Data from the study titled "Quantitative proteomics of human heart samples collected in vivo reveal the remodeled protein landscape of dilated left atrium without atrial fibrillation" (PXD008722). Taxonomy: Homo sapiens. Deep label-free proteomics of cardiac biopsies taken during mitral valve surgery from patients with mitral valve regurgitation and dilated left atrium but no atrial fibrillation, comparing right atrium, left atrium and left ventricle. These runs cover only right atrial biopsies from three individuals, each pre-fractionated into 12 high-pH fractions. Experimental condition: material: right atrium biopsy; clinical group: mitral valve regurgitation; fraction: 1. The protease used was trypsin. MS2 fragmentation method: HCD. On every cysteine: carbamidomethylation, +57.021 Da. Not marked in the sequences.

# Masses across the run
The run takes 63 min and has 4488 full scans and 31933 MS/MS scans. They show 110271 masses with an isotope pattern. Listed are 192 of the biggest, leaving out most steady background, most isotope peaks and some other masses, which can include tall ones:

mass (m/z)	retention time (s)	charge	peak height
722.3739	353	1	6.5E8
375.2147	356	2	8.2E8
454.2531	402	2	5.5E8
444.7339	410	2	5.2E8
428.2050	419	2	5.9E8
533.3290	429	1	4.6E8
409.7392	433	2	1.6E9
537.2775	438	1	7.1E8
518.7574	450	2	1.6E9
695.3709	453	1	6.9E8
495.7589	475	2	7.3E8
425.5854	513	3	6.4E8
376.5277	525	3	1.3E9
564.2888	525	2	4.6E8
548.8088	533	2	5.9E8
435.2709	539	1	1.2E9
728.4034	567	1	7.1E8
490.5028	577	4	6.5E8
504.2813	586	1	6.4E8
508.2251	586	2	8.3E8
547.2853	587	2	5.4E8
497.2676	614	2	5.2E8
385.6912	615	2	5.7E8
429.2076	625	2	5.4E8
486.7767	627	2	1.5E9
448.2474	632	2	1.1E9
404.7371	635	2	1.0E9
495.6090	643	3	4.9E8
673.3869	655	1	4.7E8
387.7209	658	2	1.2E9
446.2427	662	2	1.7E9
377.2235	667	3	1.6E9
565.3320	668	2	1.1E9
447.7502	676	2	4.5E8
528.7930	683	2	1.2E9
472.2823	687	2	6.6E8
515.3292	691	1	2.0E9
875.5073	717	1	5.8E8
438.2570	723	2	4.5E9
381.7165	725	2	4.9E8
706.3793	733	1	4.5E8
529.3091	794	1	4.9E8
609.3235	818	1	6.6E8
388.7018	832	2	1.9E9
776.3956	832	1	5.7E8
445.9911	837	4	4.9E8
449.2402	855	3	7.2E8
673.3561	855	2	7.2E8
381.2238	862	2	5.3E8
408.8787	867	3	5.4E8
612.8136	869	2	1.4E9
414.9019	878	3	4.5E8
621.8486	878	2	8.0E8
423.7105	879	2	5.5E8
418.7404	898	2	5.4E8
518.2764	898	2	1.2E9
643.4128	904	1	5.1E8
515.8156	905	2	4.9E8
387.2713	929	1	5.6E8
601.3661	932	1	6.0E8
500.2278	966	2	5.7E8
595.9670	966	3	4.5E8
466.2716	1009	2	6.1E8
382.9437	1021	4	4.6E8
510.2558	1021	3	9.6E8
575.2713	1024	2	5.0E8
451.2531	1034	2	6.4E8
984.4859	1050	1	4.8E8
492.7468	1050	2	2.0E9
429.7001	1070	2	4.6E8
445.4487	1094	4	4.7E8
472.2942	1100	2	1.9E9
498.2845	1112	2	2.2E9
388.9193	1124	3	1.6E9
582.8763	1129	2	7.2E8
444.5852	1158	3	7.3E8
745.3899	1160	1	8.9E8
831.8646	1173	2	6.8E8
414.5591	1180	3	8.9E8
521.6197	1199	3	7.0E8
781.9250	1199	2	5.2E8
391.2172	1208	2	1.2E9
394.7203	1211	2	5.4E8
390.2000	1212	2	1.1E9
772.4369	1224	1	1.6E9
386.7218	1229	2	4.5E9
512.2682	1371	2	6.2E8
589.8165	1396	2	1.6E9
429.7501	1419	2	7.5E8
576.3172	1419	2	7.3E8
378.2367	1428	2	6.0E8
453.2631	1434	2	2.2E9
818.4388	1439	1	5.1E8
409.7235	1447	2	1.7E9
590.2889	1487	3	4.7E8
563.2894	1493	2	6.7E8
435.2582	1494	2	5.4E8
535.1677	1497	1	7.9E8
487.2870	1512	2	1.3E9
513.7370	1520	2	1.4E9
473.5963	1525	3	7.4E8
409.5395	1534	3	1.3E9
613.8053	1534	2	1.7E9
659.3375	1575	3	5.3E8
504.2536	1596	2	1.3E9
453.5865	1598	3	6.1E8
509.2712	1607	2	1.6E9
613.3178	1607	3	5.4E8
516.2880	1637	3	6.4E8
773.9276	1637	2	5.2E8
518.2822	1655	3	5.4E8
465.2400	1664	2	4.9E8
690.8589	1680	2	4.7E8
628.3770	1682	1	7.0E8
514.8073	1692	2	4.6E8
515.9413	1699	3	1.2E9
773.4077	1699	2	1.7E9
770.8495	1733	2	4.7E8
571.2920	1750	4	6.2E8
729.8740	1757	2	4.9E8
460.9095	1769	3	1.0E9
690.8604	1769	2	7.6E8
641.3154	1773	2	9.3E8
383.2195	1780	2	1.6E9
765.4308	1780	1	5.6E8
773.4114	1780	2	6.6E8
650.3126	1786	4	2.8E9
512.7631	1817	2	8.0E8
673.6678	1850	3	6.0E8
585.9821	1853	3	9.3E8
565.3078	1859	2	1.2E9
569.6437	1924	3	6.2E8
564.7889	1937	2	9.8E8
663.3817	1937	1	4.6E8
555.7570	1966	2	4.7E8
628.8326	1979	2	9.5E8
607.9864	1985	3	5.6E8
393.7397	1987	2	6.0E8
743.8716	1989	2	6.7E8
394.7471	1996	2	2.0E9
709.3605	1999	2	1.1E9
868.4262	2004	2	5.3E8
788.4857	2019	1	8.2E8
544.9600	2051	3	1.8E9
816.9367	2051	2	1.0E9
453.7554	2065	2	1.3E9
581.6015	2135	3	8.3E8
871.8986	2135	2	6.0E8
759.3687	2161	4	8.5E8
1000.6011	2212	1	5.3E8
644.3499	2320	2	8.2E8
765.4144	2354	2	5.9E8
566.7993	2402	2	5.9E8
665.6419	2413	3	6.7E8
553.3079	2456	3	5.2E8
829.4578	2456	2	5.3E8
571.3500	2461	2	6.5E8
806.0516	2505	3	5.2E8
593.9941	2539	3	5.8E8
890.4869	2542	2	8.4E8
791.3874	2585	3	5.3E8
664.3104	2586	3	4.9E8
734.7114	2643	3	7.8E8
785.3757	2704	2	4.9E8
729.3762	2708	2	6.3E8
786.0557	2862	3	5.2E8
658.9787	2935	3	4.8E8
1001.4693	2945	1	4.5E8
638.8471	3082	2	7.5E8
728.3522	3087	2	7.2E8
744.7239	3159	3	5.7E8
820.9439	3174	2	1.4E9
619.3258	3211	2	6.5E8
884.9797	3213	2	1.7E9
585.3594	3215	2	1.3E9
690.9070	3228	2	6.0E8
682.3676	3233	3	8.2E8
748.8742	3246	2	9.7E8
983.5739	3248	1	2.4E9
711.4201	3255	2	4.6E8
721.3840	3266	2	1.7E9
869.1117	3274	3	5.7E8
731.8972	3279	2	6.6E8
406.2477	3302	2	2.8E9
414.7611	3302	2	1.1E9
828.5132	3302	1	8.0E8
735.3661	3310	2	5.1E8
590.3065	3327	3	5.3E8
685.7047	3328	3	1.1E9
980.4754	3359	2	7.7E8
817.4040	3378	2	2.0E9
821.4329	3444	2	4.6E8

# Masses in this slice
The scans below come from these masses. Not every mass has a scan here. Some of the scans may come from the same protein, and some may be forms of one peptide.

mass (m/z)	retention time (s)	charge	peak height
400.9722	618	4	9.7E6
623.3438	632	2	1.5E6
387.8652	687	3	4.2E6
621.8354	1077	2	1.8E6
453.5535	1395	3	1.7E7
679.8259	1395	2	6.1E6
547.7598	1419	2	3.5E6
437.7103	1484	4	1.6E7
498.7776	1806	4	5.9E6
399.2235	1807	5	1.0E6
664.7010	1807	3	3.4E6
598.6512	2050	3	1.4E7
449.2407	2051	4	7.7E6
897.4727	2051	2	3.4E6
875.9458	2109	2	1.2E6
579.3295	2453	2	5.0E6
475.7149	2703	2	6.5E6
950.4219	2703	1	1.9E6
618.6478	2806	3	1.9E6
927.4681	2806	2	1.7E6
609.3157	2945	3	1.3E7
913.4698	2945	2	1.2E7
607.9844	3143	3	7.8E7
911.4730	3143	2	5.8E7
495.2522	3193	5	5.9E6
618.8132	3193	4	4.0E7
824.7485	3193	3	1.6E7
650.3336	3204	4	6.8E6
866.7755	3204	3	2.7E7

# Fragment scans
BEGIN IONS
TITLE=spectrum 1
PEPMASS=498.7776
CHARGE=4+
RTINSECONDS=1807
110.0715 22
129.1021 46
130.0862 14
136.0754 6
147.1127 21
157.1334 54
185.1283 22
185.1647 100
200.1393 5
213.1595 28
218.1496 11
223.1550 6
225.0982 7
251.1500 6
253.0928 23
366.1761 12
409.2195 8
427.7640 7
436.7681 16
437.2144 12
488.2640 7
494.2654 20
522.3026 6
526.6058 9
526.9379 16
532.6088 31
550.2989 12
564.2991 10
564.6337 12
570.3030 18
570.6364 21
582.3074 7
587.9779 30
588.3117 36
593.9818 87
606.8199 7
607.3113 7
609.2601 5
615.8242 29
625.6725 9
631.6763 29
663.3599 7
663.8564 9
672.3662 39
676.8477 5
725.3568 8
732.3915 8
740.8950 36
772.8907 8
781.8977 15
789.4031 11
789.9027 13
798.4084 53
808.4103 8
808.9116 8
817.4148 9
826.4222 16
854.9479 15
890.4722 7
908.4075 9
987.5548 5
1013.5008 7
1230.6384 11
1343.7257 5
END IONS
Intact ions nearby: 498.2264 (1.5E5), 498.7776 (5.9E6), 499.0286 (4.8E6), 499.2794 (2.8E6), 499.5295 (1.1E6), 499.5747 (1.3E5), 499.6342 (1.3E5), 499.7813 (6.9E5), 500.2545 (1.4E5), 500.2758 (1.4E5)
First choice: VLAIDHLNEDQLREKAK
Confidence: confident, 99%
Next best: none in contention
Source protein: Troponin T, cardiac muscle (TNNT2, P45379)
Assigned peaks: {"immonium H": 110.0715, "y(1)-H2O": 129.1021, "y(1)-NH3": 130.0862, "y(1)": 147.1127, "int LA-CO": 157.1334, "int LA": 185.1283, "a(2)": 185.1647, "y(2)-H2O": 200.1393, "b(2)": 213.1595, "y(2)": 218.1496, "int HL-CO": 223.1550, "int DH-CO": 225.0982, "int HL": 251.1500, "int DH": 253.0928, "int IDH": 366.1761, "y(7)-H2O 2+": 427.7640, "y(7) 2+": 436.7681, "int AIDH": 437.2144, "y(12) 3+": 494.2654, "y(13) 3+": 532.6088, "y(14) 3+": 570.3030, "y(14) 3+ 13C": 570.6364, "y(15) 3+": 593.9818, "y(10)-H2O 2+": 606.8199, "y(10)-NH3 2+": 607.3113, "y(10) 2+": 615.8242, "y(16) 3+": 631.6763, "y(11)-H2O 2+": 663.3599, "y(11)-NH3 2+": 663.8564, "y(11) 2+": 672.3662, "y(12) 2+": 740.8950, "y(13)-H2O 2+": 789.4031, "y(13)-NH3 2+": 789.9027, "y(13) 2+": 798.4084, "y(14) 2+": 854.9479, "y(15) 2+": 890.4722, "y(8)": 987.5548, "y(10)": 1230.6384, "y(11)": 1343.7257}

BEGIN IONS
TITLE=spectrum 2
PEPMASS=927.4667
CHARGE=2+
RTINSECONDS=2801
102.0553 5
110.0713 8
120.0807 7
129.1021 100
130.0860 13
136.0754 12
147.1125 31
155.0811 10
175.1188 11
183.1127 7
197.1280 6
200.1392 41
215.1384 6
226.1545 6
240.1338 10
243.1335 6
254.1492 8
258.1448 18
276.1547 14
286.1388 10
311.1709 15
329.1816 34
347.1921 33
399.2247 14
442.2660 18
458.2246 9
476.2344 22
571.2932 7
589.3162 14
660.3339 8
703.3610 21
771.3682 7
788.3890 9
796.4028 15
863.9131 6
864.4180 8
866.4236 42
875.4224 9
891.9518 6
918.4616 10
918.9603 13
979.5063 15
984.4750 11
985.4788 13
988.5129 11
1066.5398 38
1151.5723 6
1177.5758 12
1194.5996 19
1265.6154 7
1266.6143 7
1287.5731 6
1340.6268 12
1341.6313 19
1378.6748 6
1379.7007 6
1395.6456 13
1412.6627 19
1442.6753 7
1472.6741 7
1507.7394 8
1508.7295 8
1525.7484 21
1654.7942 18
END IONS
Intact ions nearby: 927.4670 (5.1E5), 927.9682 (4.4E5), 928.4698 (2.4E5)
First choice: AKELW[Dioxidation]QSIYNLEAEK
Confidence: fairly confident, 90%
Next best: none in contention
Source protein: Troponin T, cardiac muscle (TNNT2, P45379)
Assigned peaks: {"immonium E": 102.0553, "y(1)-H2O": 129.1021, "y(1)-NH3": 130.0860, "immonium Y": 136.0754, "y(1)": 147.1125, "b(2)-NH3": 183.1127, "b(2)": 200.1392, "int EL-CO": 215.1384, "int EL": 243.1335, "y(2)-H2O": 258.1448, "y(2)": 276.1547, "b(3)-H2O": 311.1709, "b(3)": 329.1816, "y(3)": 347.1921, "b(4)": 442.2660, "y(4)-H2O": 458.2246, "y(4)": 476.2344, "y(5)": 589.3162, "b(5)": 660.3339, "y(6)": 703.3610, "b(6)-NH3": 771.3682, "b(6)": 788.3890, "y(7)": 866.4236, "b(7)": 875.4224, "y(14) 2+": 891.9518, "prec-H2O 2+": 918.4616, "prec-NH3 2+": 918.9603, "y(8)": 979.5063, "b(8)": 988.5129, "y(9)": 1066.5398, "b(9)": 1151.5723, "y(10)-NH3": 1177.5758, "y(10)": 1194.5996, "b(10)": 1265.6154, "b(10) 13C": 1266.6143, "y(11)-NH3": 1395.6456, "y(11)": 1412.6627, "b(12)": 1507.7394, "y(12)-NH3": 1508.7295, "y(12)": 1525.7484, "y(13)": 1654.7942}

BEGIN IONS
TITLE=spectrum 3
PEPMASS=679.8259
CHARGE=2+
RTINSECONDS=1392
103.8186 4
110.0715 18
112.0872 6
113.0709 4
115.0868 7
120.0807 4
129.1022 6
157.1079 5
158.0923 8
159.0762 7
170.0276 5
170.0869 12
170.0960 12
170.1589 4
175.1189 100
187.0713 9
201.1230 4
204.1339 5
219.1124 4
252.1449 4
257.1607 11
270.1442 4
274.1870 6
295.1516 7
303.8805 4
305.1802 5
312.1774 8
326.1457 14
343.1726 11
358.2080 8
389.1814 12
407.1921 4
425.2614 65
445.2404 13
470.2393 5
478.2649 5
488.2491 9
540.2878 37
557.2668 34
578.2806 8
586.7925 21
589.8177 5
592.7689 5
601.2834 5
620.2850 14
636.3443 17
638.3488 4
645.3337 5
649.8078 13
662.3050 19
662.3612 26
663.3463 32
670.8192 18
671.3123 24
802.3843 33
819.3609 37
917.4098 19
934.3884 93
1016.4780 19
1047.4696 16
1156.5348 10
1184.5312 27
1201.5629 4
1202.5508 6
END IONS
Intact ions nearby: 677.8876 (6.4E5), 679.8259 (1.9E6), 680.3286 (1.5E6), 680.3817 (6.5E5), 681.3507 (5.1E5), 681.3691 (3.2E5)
First choice: GERVDFDDIHR
Confidence: confident, 99%
Next best: none in contention
Source protein: Troponin T, cardiac muscle (TNNT2, P45379) (or a close relative)
Assigned peaks: {"immonium H": 110.0715, "immonium R-NH3": 112.0872, "immonium F": 120.0807, "y(1)-H2O": 157.1079, "y(1)-NH3": 158.0923, "a(2)": 159.0762, "y(1)": 175.1189, "b(2)": 187.0713, "y(2)-NH3": 295.1516, "y(2)": 312.1774, "b(3)-NH3": 326.1457, "b(3)": 343.1726, "y(3)": 425.2614, "y(4)": 540.2878, "b(5)": 557.2668, "y(9)-NH3 2+": 578.2806, "y(9) 2+": 586.7925, "b(10) 2+": 592.7689, "prec-H2O 2+": 670.8192, "prec-NH3 2+": 671.3123, "y(6)": 802.3843, "b(7)": 819.3609, "y(7)": 917.4098, "b(8)": 934.3884, "y(8)": 1016.4780, "b(9)": 1047.4696, "a(10)": 1156.5348, "b(10)": 1184.5312}

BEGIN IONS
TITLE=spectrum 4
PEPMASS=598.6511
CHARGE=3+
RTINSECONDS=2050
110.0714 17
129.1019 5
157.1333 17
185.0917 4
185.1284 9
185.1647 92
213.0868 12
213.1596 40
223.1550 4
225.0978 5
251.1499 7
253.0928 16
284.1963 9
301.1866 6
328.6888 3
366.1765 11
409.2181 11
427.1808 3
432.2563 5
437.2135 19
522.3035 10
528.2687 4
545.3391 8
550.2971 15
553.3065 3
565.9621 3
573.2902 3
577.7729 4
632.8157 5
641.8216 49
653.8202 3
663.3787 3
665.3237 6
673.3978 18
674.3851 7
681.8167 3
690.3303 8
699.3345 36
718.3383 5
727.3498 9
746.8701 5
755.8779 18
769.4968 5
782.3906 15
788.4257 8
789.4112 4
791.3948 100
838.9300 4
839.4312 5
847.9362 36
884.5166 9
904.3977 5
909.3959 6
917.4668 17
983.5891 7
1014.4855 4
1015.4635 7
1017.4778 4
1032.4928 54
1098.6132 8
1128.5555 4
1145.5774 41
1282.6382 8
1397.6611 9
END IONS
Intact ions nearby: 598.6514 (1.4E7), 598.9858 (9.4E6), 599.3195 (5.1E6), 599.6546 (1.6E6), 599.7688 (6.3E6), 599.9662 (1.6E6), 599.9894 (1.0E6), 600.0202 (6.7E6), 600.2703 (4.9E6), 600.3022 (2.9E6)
Compared with scan 1, this peptide measures about 198.15 Da lighter. The peaks in common include scan 1's b(2). Shifted by that mass, divided by the ion's charge: that scan's y(10) to 1032.4928 (y(8) here), y(11) to 1145.5774 (y(9) here), y(11) 2+ to 573.2902 (y(9) 2+ here), y(12) 2+ to 641.8216 (y(10) 2+ here), y(13) 2+ to 699.3345 (y(11) 2+ here).
First choice: VLAIDHLN[Deamidated]EDQLREK
Confidence: confident, 98%
Next best: none in contention
Source protein: Troponin T, cardiac muscle (TNNT2, P45379)
Assigned peaks: {"immonium H": 110.0714, "y(1)-H2O": 129.1019, "int LA-CO": 157.1333, "int LA": 185.1284, "a(2)": 185.1647, "b(2)": 213.1596, "int HL-CO": 223.1550, "int DH-CO": 225.0978, "int HL": 251.1499, "int DH": 253.0928, "b(3)": 284.1963, "y(5)-NH3 2+": 328.6888, "int IDH": 366.1765, "y(3)": 432.2563, "int AIDH": 437.2135, "y(4)": 545.3391, "y(9) 2+": 573.2902, "y(10)-H2O 2+": 632.8157, "y(10) 2+": 641.8216, "y(5)": 673.3978, "y(11)-H2O 2+": 690.3303, "y(11) 2+": 699.3345, "y(12)-H2O 2+": 746.8701, "y(12) 2+": 755.8779, "y(13)-H2O 2+": 782.3906, "y(6)": 788.4257, "y(13) 2+": 791.3948, "y(14)-H2O 2+": 838.9300, "y(14)-NH3 2+": 839.4312, "y(14) 2+": 847.9362, "y(7)": 917.4668, "y(8)-H2O": 1014.4855, "y(8)-NH3": 1015.4635, "y(8)": 1032.4928, "y(9)-NH3": 1128.5555, "y(9)": 1145.5774, "y(10)": 1282.6382, "y(11)": 1397.6611}

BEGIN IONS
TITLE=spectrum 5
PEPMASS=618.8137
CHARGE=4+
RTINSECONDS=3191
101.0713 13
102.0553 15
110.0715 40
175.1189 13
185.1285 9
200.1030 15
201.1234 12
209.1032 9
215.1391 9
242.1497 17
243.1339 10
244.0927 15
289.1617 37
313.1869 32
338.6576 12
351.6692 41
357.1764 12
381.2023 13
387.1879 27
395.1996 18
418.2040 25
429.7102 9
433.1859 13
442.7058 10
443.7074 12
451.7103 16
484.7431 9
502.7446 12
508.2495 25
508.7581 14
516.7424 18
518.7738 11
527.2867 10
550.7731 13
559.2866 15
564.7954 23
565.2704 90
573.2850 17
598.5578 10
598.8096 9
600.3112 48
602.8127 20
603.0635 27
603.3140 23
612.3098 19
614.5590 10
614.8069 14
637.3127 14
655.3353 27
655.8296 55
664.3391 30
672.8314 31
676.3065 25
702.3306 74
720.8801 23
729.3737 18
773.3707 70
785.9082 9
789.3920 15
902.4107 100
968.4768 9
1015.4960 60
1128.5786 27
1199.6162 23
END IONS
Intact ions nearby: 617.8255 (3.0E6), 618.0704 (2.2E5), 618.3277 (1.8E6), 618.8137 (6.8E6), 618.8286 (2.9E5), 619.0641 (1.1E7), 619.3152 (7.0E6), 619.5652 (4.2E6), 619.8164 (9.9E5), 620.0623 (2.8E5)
First choice: RM[Oxidation]EKDLNELQALIEAHFENR
Confidence: confident, 99%
Next best: none in contention
Source protein: Troponin T, cardiac muscle (TNNT2, P45379)
Assigned peaks: {"immonium Q": 101.0713, "immonium E": 102.0553, "immonium H": 110.0715, "y(1)": 175.1189, "int AL": 185.1285, "int QA": 200.1030, "int AH": 209.1032, "int EL-CO": 215.1391, "int LQ": 242.1497, "int EL": 243.1339, "int NE": 244.0927, "y(2)": 289.1617, "int LQA": 313.1869, "b(5) 2+": 338.6576, "y(5) 2+": 351.6692, "int LNE": 357.1764, "y(6) 2+": 387.1879, "b(6) 2+": 395.1996, "y(3)": 418.2040, "b(3)": 433.1859, "y(7)-H2O 2+": 442.7058, "b(7)-NH3 2+": 443.7074, "y(7) 2+": 451.7103, "y(8) 2+": 508.2495, "b(8) 2+": 516.7424, "y(9) 2+": 564.7954, "y(4)": 565.2704, "b(9) 2+": 573.2850, "y(10) 2+": 600.3112, "prec-CH4SO 4+": 602.8127, "prec-CH4SO 4+ 13C": 603.0635, "prec-CH4SO 4+ 13C2": 603.3140, "b(5)-CH4SO": 612.3098, "prec-NH3 4+": 614.5590, "prec-NH3 4+ 13C": 614.8069, "b(10) 2+": 637.3127, "y(11)-H2O 2+": 655.3353, "y(11)-NH3 2+": 655.8296, "y(11) 2+": 664.3391, "b(11) 2+": 672.8314, "b(5)": 676.3065, "y(5)": 702.3306, "y(12) 2+": 720.8801, "b(12) 2+": 729.3737, "y(6)": 773.3707, "b(13) 2+": 785.9082, "b(6)": 789.3920, "y(7)": 902.4107, "b(8)-CH4SO": 968.4768, "y(8)": 1015.4960, "y(9)": 1128.5786, "y(10)": 1199.6162}

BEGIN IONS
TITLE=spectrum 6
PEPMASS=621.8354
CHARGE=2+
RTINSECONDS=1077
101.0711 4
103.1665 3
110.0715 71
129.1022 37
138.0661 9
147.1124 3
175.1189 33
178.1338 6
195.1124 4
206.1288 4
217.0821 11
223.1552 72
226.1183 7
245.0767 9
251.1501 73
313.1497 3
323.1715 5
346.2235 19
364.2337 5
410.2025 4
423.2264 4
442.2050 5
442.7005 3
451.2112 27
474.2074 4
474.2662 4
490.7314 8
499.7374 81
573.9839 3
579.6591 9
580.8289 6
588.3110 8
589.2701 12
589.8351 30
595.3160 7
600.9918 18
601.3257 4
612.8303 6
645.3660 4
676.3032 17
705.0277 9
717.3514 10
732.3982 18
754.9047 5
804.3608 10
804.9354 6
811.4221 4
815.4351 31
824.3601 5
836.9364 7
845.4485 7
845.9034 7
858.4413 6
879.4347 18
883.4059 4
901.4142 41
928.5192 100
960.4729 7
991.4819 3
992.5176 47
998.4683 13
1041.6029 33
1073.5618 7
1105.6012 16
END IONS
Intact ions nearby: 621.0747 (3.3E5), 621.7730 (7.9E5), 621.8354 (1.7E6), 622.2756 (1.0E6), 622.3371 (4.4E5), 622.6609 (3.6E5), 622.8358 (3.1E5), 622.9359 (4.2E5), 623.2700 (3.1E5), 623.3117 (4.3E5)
First choice: HLLM[Oxidation]SQQTLR
Confidence: confident, 99%
Next best: none in contention
Source protein: Putative ribosome-binding factor A, mitochondrial (RBFA, Q8N0V3)
Assigned peaks: {"immonium Q": 101.0711, "immonium H": 110.0715, "y(1)": 175.1189, "a(2)": 223.1552, "b(2)": 251.1501, "b(3)-H2O": 346.2235, "b(3)": 364.2337, "prec-CH4SO 2+": 589.8351, "prec-H2O 2+": 612.8303, "y(5)": 645.3660, "y(6)": 732.3982, "y(7)-CH4SO": 815.4351, "y(7)": 879.4347, "y(8)-CH4SO": 928.5192, "y(8)": 992.5176, "y(9)-CH4SO": 1041.6029, "y(9)": 1105.6012}

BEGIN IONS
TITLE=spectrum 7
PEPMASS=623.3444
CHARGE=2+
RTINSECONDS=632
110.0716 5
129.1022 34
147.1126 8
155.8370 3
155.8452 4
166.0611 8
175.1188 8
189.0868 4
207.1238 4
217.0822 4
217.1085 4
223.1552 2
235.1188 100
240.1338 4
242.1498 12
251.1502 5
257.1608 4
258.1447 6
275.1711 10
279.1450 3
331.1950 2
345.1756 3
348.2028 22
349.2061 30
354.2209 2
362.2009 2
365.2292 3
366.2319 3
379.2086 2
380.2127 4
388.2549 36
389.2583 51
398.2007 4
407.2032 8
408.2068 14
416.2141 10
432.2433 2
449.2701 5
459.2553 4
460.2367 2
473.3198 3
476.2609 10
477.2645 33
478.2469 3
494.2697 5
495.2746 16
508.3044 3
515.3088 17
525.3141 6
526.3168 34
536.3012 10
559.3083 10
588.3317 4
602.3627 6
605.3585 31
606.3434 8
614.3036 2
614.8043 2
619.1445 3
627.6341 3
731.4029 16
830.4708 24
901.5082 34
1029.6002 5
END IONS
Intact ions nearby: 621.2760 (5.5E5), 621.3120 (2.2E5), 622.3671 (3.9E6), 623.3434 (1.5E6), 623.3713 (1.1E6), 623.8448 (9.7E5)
First choice: SEKAVEEAVKR
Confidence: confident, 99%
Next best: none in contention
Source protein: Coiled-coil domain-containing protein 91 (CCDC91, Q7Z6B0)
Assigned peaks: {"y(1)": 175.1188, "a(2)": 189.0868, "b(2)": 217.0822, "b(5) 2+": 258.1447, "b(3)": 345.1756, "b(4)-H2O": 398.2007, "b(4)": 416.2141, "y(4)": 473.3198, "y(9) 2+": 515.3088, "y(5)": 602.3627, "y(6)": 731.4029, "y(7)": 830.4708, "y(8)": 901.5082, "y(9)": 1029.6002}

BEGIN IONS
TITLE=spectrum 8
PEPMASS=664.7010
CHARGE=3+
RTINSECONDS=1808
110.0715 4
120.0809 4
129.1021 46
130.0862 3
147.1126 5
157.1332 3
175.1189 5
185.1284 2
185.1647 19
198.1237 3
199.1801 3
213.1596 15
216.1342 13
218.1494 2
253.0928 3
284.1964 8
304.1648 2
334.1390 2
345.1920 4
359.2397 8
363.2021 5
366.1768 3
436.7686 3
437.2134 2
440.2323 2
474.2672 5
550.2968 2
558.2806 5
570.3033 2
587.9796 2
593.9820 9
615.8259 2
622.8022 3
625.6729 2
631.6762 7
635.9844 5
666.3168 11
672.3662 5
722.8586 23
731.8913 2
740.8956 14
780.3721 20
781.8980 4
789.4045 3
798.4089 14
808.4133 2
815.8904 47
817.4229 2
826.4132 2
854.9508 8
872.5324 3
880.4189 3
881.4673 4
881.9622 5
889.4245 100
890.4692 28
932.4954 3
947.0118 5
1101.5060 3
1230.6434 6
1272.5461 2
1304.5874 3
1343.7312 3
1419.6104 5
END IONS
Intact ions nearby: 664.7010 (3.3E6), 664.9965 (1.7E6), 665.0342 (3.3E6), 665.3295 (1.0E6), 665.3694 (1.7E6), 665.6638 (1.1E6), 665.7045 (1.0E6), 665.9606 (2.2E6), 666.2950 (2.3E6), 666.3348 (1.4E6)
The same neutral mass as scan 1, at another charge and at about the same time. Recurring here: scan 1's y(11) 2+, y(12) 2+, y(13) 2+, y(14) 2+, y(14) 3+, y(15) 2+, y(15) 3+ and y(16) 3+.
First choice: VLAIDHLNEDQLREKAK
Confidence: confident, 99%
Next best: none in contention
Source protein: Troponin T, cardiac muscle (TNNT2, P45379)
Assigned peaks: {"immonium H": 110.0715, "y(1)-H2O": 129.1021, "y(1)-NH3": 130.0862, "y(1)": 147.1126, "a(2)": 185.1647, "b(2)": 213.1596, "y(2)": 218.1494, "b(3)": 284.1964, "int IDH": 366.1768, "y(7) 2+": 436.7686, "int AIDH": 437.2134, "y(14) 3+": 570.3033, "y(15) 3+": 593.9820, "y(10) 2+": 615.8259, "y(16) 3+": 631.6762, "y(11) 2+": 672.3662, "y(12)-H2O 2+": 731.8913, "y(12) 2+": 740.8956, "y(13)-H2O 2+": 789.4045, "y(13) 2+": 798.4089, "y(14) 2+": 854.9508, "y(7)": 872.5324, "y(15)-H2O 2+": 881.4673, "y(15)-NH3 2+": 881.9622, "y(15) 2+": 890.4692, "y(16) 2+": 947.0118, "y(10)": 1230.6434, "y(11)": 1343.7312}

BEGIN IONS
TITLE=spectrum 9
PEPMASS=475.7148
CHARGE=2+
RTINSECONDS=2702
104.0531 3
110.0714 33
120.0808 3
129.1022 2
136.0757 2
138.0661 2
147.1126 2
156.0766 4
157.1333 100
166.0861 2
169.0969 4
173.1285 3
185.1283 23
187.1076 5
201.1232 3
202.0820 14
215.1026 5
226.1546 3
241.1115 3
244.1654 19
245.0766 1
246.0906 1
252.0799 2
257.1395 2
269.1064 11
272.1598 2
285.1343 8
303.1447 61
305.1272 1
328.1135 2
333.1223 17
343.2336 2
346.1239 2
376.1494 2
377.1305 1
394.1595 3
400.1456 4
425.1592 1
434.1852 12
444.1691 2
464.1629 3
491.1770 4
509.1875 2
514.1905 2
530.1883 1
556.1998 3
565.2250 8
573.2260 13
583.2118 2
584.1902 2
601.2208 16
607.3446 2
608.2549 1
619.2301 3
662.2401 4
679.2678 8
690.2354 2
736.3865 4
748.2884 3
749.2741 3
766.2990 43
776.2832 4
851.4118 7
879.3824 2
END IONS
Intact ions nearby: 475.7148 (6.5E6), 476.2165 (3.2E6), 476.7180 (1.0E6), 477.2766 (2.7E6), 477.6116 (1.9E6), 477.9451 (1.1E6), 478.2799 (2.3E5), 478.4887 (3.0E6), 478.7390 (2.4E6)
First choice: ALSNMMHF
Confidence: confident, 99%
Next best: none in contention
Source protein: Troponin T, cardiac muscle (TNNT2, P45379)
Assigned peaks: {"immonium M": 104.0531, "immonium H": 110.0714, "immonium F": 120.0808, "a(2)": 157.1333, "y(1)": 166.0861, "int LS-CO": 173.1285, "b(2)": 185.1283, "int LS": 201.1232, "int SN": 202.0820, "int MH-CO": 241.1115, "a(3)": 244.1654, "int NM": 246.0906, "int MH": 269.1064, "b(3)": 272.1598, "y(2)-H2O": 285.1343, "y(2)": 303.1447, "int SNM": 333.1223, "int NMM": 377.1305, "int MMH": 400.1456, "y(3)": 434.1852, "int SNMM": 464.1629, "int NMMH": 514.1905, "y(4)": 565.2250, "y(5)-NH3": 662.2401, "y(5)": 679.2678, "y(6)-H2O": 748.2884, "y(6)-NH3": 749.2741, "y(6)": 766.2990, "y(7)": 879.3824}

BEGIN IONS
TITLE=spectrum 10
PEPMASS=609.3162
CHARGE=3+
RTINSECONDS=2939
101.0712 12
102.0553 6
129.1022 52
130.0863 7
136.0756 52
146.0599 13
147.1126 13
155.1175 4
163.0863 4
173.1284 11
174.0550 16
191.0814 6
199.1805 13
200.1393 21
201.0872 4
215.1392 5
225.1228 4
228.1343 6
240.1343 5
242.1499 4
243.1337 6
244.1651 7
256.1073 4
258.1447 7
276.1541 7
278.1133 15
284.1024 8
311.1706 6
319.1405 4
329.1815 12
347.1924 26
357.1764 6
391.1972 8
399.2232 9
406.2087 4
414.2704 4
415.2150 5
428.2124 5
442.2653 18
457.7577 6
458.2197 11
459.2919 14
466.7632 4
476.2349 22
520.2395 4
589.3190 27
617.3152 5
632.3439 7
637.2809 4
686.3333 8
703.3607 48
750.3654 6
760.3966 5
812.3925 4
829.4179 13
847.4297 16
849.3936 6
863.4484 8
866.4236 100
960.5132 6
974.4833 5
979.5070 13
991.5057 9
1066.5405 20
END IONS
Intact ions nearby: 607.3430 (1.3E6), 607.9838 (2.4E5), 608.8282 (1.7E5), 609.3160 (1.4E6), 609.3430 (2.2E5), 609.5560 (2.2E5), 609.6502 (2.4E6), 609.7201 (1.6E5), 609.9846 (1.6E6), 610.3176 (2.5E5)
Compared with scan 2, the neutral mass is about 27.99 Da lighter. Shared peaks include scan 2's y(2), y(3), y(4), y(5), y(6), y(7), y(8) and y(9). Shifted by that mass: scan 2's b(5) to 632.3439, b(6) to 760.3966, b(7) to 847.4297, b(8) to 960.5132.
First choice: AKELW[Trp->Kynurenin]QSIYNLEAEK
Confidence: fairly confident, 90%
Next best: none in contention
Source protein: Troponin T, cardiac muscle (TNNT2, P45379)
Assigned peaks: {"immonium Q": 101.0712, "immonium E": 102.0553, "y(1)-H2O": 129.1022, "y(1)-NH3": 130.0863, "immonium Y": 136.0756, "y(1)": 147.1126, "b(2)": 200.1393, "int EA": 201.0872, "int EL-CO": 215.1392, "int EL-H2O": 225.1228, "int NL": 228.1343, "int EL": 243.1337, "y(2)-H2O": 258.1447, "y(2)": 276.1541, "int YN": 278.1133, "b(3)-H2O": 311.1706, "int W[Trp->Kynurenin]Q": 319.1405, "b(3)": 329.1815, "y(3)": 347.1924, "int NLE": 357.1764, "int IYN": 391.1972, "a(4)": 414.2704, "b(7)-H2O 2+": 415.2150, "int NLEA": 428.2124, "b(4)": 442.2653, "y(4)-H2O": 458.2197, "y(4)": 476.2349, "int YNLE": 520.2395, "y(5)": 589.3190, "b(5)": 632.3439, "y(6)-NH3": 686.3333, "y(6)": 703.3607, "b(6)": 760.3966, "b(7)-H2O": 829.4179, "b(7)": 847.4297, "y(7)-NH3": 849.3936, "y(7)": 866.4236, "b(8)": 960.5132, "y(8)": 979.5070, "y(9)": 1066.5405}

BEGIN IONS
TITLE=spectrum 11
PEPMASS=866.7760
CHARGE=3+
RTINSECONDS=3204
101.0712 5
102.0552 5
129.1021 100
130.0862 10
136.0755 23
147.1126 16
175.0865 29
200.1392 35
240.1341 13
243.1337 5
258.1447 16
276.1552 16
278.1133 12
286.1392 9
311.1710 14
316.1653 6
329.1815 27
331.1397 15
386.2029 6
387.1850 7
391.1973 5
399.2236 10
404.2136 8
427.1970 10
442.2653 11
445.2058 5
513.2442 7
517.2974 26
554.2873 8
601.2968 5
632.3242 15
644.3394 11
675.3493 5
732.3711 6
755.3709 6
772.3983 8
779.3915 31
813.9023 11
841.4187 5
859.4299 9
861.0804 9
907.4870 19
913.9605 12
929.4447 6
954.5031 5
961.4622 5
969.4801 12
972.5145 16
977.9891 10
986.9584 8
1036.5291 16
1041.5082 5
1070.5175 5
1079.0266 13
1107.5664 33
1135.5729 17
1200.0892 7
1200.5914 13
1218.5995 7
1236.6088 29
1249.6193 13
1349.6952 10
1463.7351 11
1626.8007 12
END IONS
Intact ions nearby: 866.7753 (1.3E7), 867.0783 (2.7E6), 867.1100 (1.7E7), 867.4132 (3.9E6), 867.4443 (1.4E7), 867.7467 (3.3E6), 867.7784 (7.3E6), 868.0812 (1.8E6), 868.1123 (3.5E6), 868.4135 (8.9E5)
Compared with scan 2, this peptide measures about 744.39 Da heavier. The peaks in common include that scan's b(2), b(3), b(4), y(1) and y(2).
First choice: AKELW[Oxidation]QSIYNLEAEKFDLQEK
Confidence: fairly confident, 90%
Next best: none in contention
Source protein: Troponin T, cardiac muscle (TNNT2, P45379)
Assigned peaks: {"immonium Q": 101.0712, "immonium E": 102.0552, "y(1)-H2O": 129.1021, "y(1)-NH3": 130.0862, "immonium Y": 136.0755, "y(1)": 147.1126, "b(2)": 200.1392, "int EL": 243.1337, "y(2)-H2O": 258.1447, "y(2)": 276.1552, "int YN": 278.1133, "b(3)-H2O": 311.1710, "int LW[Oxidation]": 316.1653, "b(3)": 329.1815, "int W[Oxidation]Q": 331.1397, "y(3)-H2O": 386.2029, "y(3)-NH3": 387.1850, "int IYN": 391.1973, "y(3)": 404.2136, "int ELW[Oxidation]-H2O": 427.1970, "b(4)": 442.2653, "int ELW[Oxidation]": 445.2058, "y(4)": 517.2974, "y(9) 2+": 554.2873, "y(5)": 632.3242, "b(5)": 644.3394, "y(11) 2+": 675.3493, "y(12) 2+": 732.3711, "b(6)-NH3": 755.3709, "b(6)": 772.3983, "y(6)": 779.3915, "y(13) 2+": 813.9023, "b(7)-H2O": 841.4187, "b(7)": 859.4299, "y(7)": 907.4870, "y(15) 2+": 913.9605, "b(8)-H2O": 954.5031, "y(16)-NH3 2+": 969.4801, "b(8)": 972.5145, "y(16) 2+": 977.9891, "y(8)": 1036.5291, "b(17) 2+": 1041.5082, "y(17)-NH3 2+": 1070.5175, "y(17) 2+": 1079.0266, "y(9)": 1107.5664, "b(9)": 1135.5729, "y(19) 2+": 1200.0892, "y(19) 2+ 13C": 1200.5914, "y(10)-H2O": 1218.5995, "y(10)": 1236.6088, "b(10)": 1249.6193, "y(11)": 1349.6952, "y(12)": 1463.7351, "y(13)": 1626.8007}

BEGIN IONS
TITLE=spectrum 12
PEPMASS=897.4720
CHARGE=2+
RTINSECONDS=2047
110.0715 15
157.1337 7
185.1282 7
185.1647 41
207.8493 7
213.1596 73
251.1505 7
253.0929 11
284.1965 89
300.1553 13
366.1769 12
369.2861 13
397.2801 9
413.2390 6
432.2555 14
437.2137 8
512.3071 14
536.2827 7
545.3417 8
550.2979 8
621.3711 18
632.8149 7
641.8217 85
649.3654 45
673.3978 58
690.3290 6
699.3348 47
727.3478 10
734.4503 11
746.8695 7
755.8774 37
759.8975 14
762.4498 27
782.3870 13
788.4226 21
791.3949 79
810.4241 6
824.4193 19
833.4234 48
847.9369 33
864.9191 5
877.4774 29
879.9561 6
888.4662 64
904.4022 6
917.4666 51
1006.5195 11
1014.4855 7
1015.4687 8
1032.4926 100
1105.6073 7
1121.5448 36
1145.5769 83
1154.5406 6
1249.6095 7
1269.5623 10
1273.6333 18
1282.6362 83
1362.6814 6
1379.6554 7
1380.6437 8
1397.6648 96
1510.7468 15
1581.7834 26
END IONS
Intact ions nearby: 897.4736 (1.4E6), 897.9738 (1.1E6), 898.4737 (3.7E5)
The same neutral mass as scan 4, at another charge and at about the same time. Recurring here: that scan's y(9), y(10), y(10) 2+, y(11), y(11) 2+, y(12) 2+, y(13) 2+ and y(14) 2+.
First choice: VLAIDHLN[Deamidated]EDQLREK
Confidence: confident, 99%
Next best: none in contention
Source protein: Troponin T, cardiac muscle (TNNT2, P45379)
Assigned peaks: {"immonium H": 110.0715, "int LA-CO": 157.1337, "int LA": 185.1282, "a(2)": 185.1647, "b(2)": 213.1596, "int HL": 251.1505, "int DH": 253.0929, "b(3)": 284.1965, "int AID": 300.1553, "int IDH": 366.1769, "a(4)": 369.2861, "b(4)": 397.2801, "int LAID": 413.2390, "y(3)": 432.2555, "int AIDH": 437.2137, "b(5)": 512.3071, "y(4)": 545.3417, "a(6)": 621.3711, "y(10)-H2O 2+": 632.8149, "y(10) 2+": 641.8217, "b(6)": 649.3654, "y(5)": 673.3978, "y(11)-H2O 2+": 690.3290, "y(11) 2+": 699.3348, "a(7)": 734.4503, "y(12)-H2O 2+": 746.8695, "y(12) 2+": 755.8774, "b(13) 2+": 759.8975, "b(7)": 762.4498, "y(13)-H2O 2+": 782.3870, "y(6)": 788.4226, "y(13) 2+": 791.3949, "b(14) 2+": 824.4193, "y(14) 2+": 847.9369, "b(8)": 877.4774, "prec-H2O 2+": 888.4662, "y(7)": 917.4666, "b(9)": 1006.5195, "y(8)-H2O": 1014.4855, "y(8)-NH3": 1015.4687, "y(8)": 1032.4926, "b(10)": 1121.5448, "y(9)": 1145.5769, "b(11)": 1249.6095, "y(10)": 1282.6362, "b(12)": 1362.6814, "y(11)-H2O": 1379.6554, "y(11)-NH3": 1380.6437, "y(11)": 1397.6648, "y(12)": 1510.7468, "y(13)": 1581.7834}

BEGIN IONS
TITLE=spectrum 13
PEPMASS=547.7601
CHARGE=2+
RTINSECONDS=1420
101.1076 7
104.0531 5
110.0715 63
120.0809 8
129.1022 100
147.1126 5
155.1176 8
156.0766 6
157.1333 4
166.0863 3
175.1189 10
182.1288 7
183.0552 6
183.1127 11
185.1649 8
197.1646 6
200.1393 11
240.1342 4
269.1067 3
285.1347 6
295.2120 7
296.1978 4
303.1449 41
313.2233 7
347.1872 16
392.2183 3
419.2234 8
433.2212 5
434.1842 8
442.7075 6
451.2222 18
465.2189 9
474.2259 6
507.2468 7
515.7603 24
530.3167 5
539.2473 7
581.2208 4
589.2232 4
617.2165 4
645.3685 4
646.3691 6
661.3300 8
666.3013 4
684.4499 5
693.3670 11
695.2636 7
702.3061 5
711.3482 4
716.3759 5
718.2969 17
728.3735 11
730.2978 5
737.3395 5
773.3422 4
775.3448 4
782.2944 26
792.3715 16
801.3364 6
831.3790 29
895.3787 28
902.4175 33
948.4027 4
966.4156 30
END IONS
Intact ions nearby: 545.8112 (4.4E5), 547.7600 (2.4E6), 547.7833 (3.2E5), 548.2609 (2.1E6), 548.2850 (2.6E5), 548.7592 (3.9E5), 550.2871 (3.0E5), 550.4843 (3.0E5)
Compared with scan 9, this peptide measures about 144.09 Da heavier. The peaks in common include scan 9's y(1), y(2) and y(3).
First choice: KALSNM[Oxidation]MHF
Confidence: confident, 98%
Next best: none in contention
Source protein: Troponin T, cardiac muscle (TNNT2, P45379)
Assigned peaks: {"a(1)": 101.1076, "immonium M": 104.0531, "immonium H": 110.0715, "immonium F": 120.0809, "y(1)": 166.0863, "b(2)-H2O": 182.1288, "b(2)-NH3": 183.1127, "b(2)": 200.1393, "int MH": 269.1067, "y(2)-H2O": 285.1347, "b(3)-H2O": 295.2120, "b(3)-NH3": 296.1978, "y(2)": 303.1449, "b(3)": 313.2233, "y(3)": 434.1842, "b(8) 2+": 465.2189, "prec-CH4SO 2+": 515.7603, "prec-NH3 2+": 539.2473, "y(4)": 581.2208, "b(6)": 661.3300, "y(5)": 695.2636, "y(6)-CH4SO": 718.2969, "b(7)-CH4SO": 728.3735, "b(7)-NH3": 775.3448, "y(6)": 782.2944, "b(7)": 792.3715, "y(7)-CH4SO": 831.3790, "y(7)": 895.3787, "y(8)-CH4SO": 902.4175, "y(8)-H2O": 948.4027, "y(8)": 966.4156}

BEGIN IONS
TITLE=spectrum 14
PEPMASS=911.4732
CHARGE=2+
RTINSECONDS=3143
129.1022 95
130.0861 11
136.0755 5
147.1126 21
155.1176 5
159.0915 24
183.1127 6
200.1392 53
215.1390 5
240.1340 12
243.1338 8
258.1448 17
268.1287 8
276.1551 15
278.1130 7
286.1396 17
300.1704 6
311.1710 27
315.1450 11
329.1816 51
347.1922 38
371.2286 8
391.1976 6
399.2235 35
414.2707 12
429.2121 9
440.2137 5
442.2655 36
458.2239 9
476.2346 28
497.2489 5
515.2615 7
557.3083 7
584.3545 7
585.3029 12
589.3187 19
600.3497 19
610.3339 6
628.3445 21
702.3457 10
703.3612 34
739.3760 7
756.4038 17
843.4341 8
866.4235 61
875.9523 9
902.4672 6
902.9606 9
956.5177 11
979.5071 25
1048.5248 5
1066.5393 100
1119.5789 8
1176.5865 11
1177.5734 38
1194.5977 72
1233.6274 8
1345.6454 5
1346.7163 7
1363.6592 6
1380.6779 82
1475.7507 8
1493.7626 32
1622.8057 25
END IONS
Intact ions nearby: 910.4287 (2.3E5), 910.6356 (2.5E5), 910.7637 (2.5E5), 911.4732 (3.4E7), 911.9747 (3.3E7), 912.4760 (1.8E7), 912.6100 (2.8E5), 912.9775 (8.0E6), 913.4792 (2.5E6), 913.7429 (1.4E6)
Against scan 10, this peptide measures about 3.99 Da lighter. The peaks in common include scan 10's y(2), y(3), y(4), y(5), y(6), y(7), y(8) and y(9). Moved by the same mass: that scan's b(5) to 628.3445, b(6) to 756.4038, b(7) to 843.4341, b(8) to 956.5177.
First choice: AKELWQSIYNLEAEK
Confidence: confident, 99%
Next best: none in contention
Source protein: Troponin T, cardiac muscle (TNNT2, P45379)
Assigned peaks: {"y(1)-H2O": 129.1022, "y(1)-NH3": 130.0861, "immonium Y": 136.0755, "y(1)": 147.1126, "immonium W": 159.0915, "b(2)-NH3": 183.1127, "b(2)": 200.1392, "int EL-CO": 215.1390, "int EL": 243.1338, "y(2)-H2O": 258.1448, "y(2)": 276.1551, "int YN": 278.1130, "int LW": 300.1704, "b(3)-H2O": 311.1710, "int WQ": 315.1450, "b(3)": 329.1816, "y(3)": 347.1922, "int KEL": 371.2286, "int IYN": 391.1976, "a(4)": 414.2707, "int ELW": 429.2121, "b(4)": 442.2655, "y(4)-H2O": 458.2239, "y(4)": 476.2346, "int LWQS": 515.2615, "int KELW": 557.3083, "y(5)": 589.3187, "a(5)": 600.3497, "b(5)-H2O": 610.3339, "b(5)": 628.3445, "y(6)": 703.3612, "b(6)-NH3": 739.3760, "b(6)": 756.4038, "b(7)": 843.4341, "y(7)": 866.4235, "y(14) 2+": 875.9523, "prec-H2O 2+": 902.4672, "prec-NH3 2+": 902.9606, "b(8)": 956.5177, "y(8)": 979.5071, "y(9)-H2O": 1048.5248, "y(9)": 1066.5393, "b(9)": 1119.5789, "y(10)-H2O": 1176.5865, "y(10)-NH3": 1177.5734, "y(10)": 1194.5977, "b(10)": 1233.6274, "b(11)": 1346.7163, "y(11)-NH3": 1363.6592, "y(11)": 1380.6779, "b(12)": 1475.7507, "y(12)": 1493.7626, "y(13)": 1622.8057}

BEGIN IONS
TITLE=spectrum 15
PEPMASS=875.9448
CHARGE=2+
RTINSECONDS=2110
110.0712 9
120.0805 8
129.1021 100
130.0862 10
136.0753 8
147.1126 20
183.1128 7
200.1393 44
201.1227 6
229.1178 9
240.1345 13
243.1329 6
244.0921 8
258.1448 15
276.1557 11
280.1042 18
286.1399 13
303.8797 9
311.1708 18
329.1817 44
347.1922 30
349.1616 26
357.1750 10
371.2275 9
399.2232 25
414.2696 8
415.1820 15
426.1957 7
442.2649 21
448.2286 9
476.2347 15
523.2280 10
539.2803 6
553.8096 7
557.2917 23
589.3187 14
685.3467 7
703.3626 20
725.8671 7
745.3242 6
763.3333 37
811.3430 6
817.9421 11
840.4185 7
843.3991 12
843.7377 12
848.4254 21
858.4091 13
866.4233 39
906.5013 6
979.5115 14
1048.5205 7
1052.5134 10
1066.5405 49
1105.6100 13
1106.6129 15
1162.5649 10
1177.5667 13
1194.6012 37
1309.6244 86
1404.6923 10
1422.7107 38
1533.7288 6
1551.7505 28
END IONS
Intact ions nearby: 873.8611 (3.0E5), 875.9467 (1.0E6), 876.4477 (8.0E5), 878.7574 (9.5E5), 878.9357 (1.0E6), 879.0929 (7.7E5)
Against scan 14, the neutral mass is about 71.06 Da lighter. Shared peaks include scan 14's y(3), y(4), y(5), y(6), y(7), y(8), y(9) and y(10).
First choice: KELWQSIYNLEAEK
Confidence: fairly confident, 90%
Next best: none in contention
Source protein: Troponin T, cardiac muscle (TNNT2, P45379)
Assigned peaks: {"y(1)-H2O": 129.1021, "y(1)-NH3": 130.0862, "immonium Y": 136.0753, "y(1)": 147.1126, "b(2)-H2O": 240.1345, "b(2)": 258.1448, "y(2)": 276.1557, "y(3)-H2O": 329.1817, "y(3)": 347.1922, "int NLE": 357.1750, "b(3)": 371.2275, "y(4)": 476.2347, "y(5)": 589.3187, "y(6)-H2O": 685.3467, "y(6)": 703.3626, "y(7)": 866.4233, "y(8)": 979.5115, "y(9)-H2O": 1048.5205, "y(9)": 1066.5405, "y(10)-NH3": 1177.5667, "y(10)": 1194.6012}

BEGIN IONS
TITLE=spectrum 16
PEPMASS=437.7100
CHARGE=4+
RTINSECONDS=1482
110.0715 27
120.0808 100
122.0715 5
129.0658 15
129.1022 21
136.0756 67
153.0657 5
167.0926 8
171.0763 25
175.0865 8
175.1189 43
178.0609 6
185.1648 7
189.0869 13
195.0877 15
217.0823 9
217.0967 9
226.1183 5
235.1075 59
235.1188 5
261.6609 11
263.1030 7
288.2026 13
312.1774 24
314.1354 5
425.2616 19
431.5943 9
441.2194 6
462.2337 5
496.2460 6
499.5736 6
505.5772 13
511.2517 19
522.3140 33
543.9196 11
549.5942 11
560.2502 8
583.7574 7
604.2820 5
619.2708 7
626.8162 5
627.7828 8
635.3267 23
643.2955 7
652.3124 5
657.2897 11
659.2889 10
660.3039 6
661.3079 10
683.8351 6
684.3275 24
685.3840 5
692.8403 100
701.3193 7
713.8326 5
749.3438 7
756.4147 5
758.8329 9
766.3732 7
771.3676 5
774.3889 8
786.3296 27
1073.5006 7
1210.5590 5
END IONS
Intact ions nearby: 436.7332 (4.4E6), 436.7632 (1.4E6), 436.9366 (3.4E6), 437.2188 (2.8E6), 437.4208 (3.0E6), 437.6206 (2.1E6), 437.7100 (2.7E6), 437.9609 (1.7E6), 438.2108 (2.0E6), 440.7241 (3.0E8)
First choice: not identified

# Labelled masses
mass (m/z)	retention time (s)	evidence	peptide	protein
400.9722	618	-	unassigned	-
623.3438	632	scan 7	SEKAVEEAVKR	CCDC91
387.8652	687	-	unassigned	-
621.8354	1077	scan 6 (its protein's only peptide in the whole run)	HLLM[Oxidation]SQQTLR	RBFA (rests on one peptide)
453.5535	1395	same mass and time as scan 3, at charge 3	GERVDFDDIHR	TNNT2 (or a close relative)
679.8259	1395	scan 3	GERVDFDDIHR	TNNT2 (or a close relative)
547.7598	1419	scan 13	KALSNM[Oxidation]MHF	TNNT2
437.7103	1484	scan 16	unassigned	-
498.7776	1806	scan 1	VLAIDHLNEDQLREKAK	TNNT2
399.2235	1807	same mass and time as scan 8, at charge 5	VLAIDHLNEDQLREKAK	TNNT2
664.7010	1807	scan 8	VLAIDHLNEDQLREKAK	TNNT2
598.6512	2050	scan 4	VLAIDHLN[Deamidated]EDQLREK	TNNT2
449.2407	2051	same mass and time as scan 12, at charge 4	VLAIDHLN[Deamidated]EDQLREK	TNNT2
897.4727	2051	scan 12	VLAIDHLN[Deamidated]EDQLREK	TNNT2
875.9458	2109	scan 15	KELWQSIYNLEAEK	TNNT2
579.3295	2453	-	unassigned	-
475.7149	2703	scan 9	ALSNMMHF	TNNT2
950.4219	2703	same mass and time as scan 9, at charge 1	ALSNMMHF	TNNT2
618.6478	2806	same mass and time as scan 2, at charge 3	AKELW[Dioxidation]QSIYNLEAEK	TNNT2
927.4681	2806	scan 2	AKELW[Dioxidation]QSIYNLEAEK	TNNT2
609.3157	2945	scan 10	AKELW[Trp->Kynurenin]QSIYNLEAEK	TNNT2
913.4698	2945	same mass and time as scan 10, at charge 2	AKELW[Trp->Kynurenin]QSIYNLEAEK	TNNT2
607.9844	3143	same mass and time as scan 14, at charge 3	AKELWQSIYNLEAEK	TNNT2
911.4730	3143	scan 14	AKELWQSIYNLEAEK	TNNT2
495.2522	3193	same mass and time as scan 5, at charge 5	RM[Oxidation]EKDLNELQALIEAHFENR	TNNT2
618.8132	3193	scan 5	RM[Oxidation]EKDLNELQALIEAHFENR	TNNT2
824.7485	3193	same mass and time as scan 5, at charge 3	RM[Oxidation]EKDLNELQALIEAHFENR	TNNT2
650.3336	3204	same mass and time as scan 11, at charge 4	AKELW[Oxidation]QSIYNLEAEKFDLQEK	TNNT2
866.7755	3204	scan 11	AKELW[Oxidation]QSIYNLEAEKFDLQEK	TNNT2

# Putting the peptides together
- Scans 1, 2, 3, 4, 5, 8, 9, 10, 11, 12, 13, 14 and 15: 9 peptides of Troponin T, cardiac muscle (TNNT2, P45379). These scans cover residues 92-102, 104-123, 186-194 and 228-263 of its 298 residues. 1 of the peptides could also come from a close relative.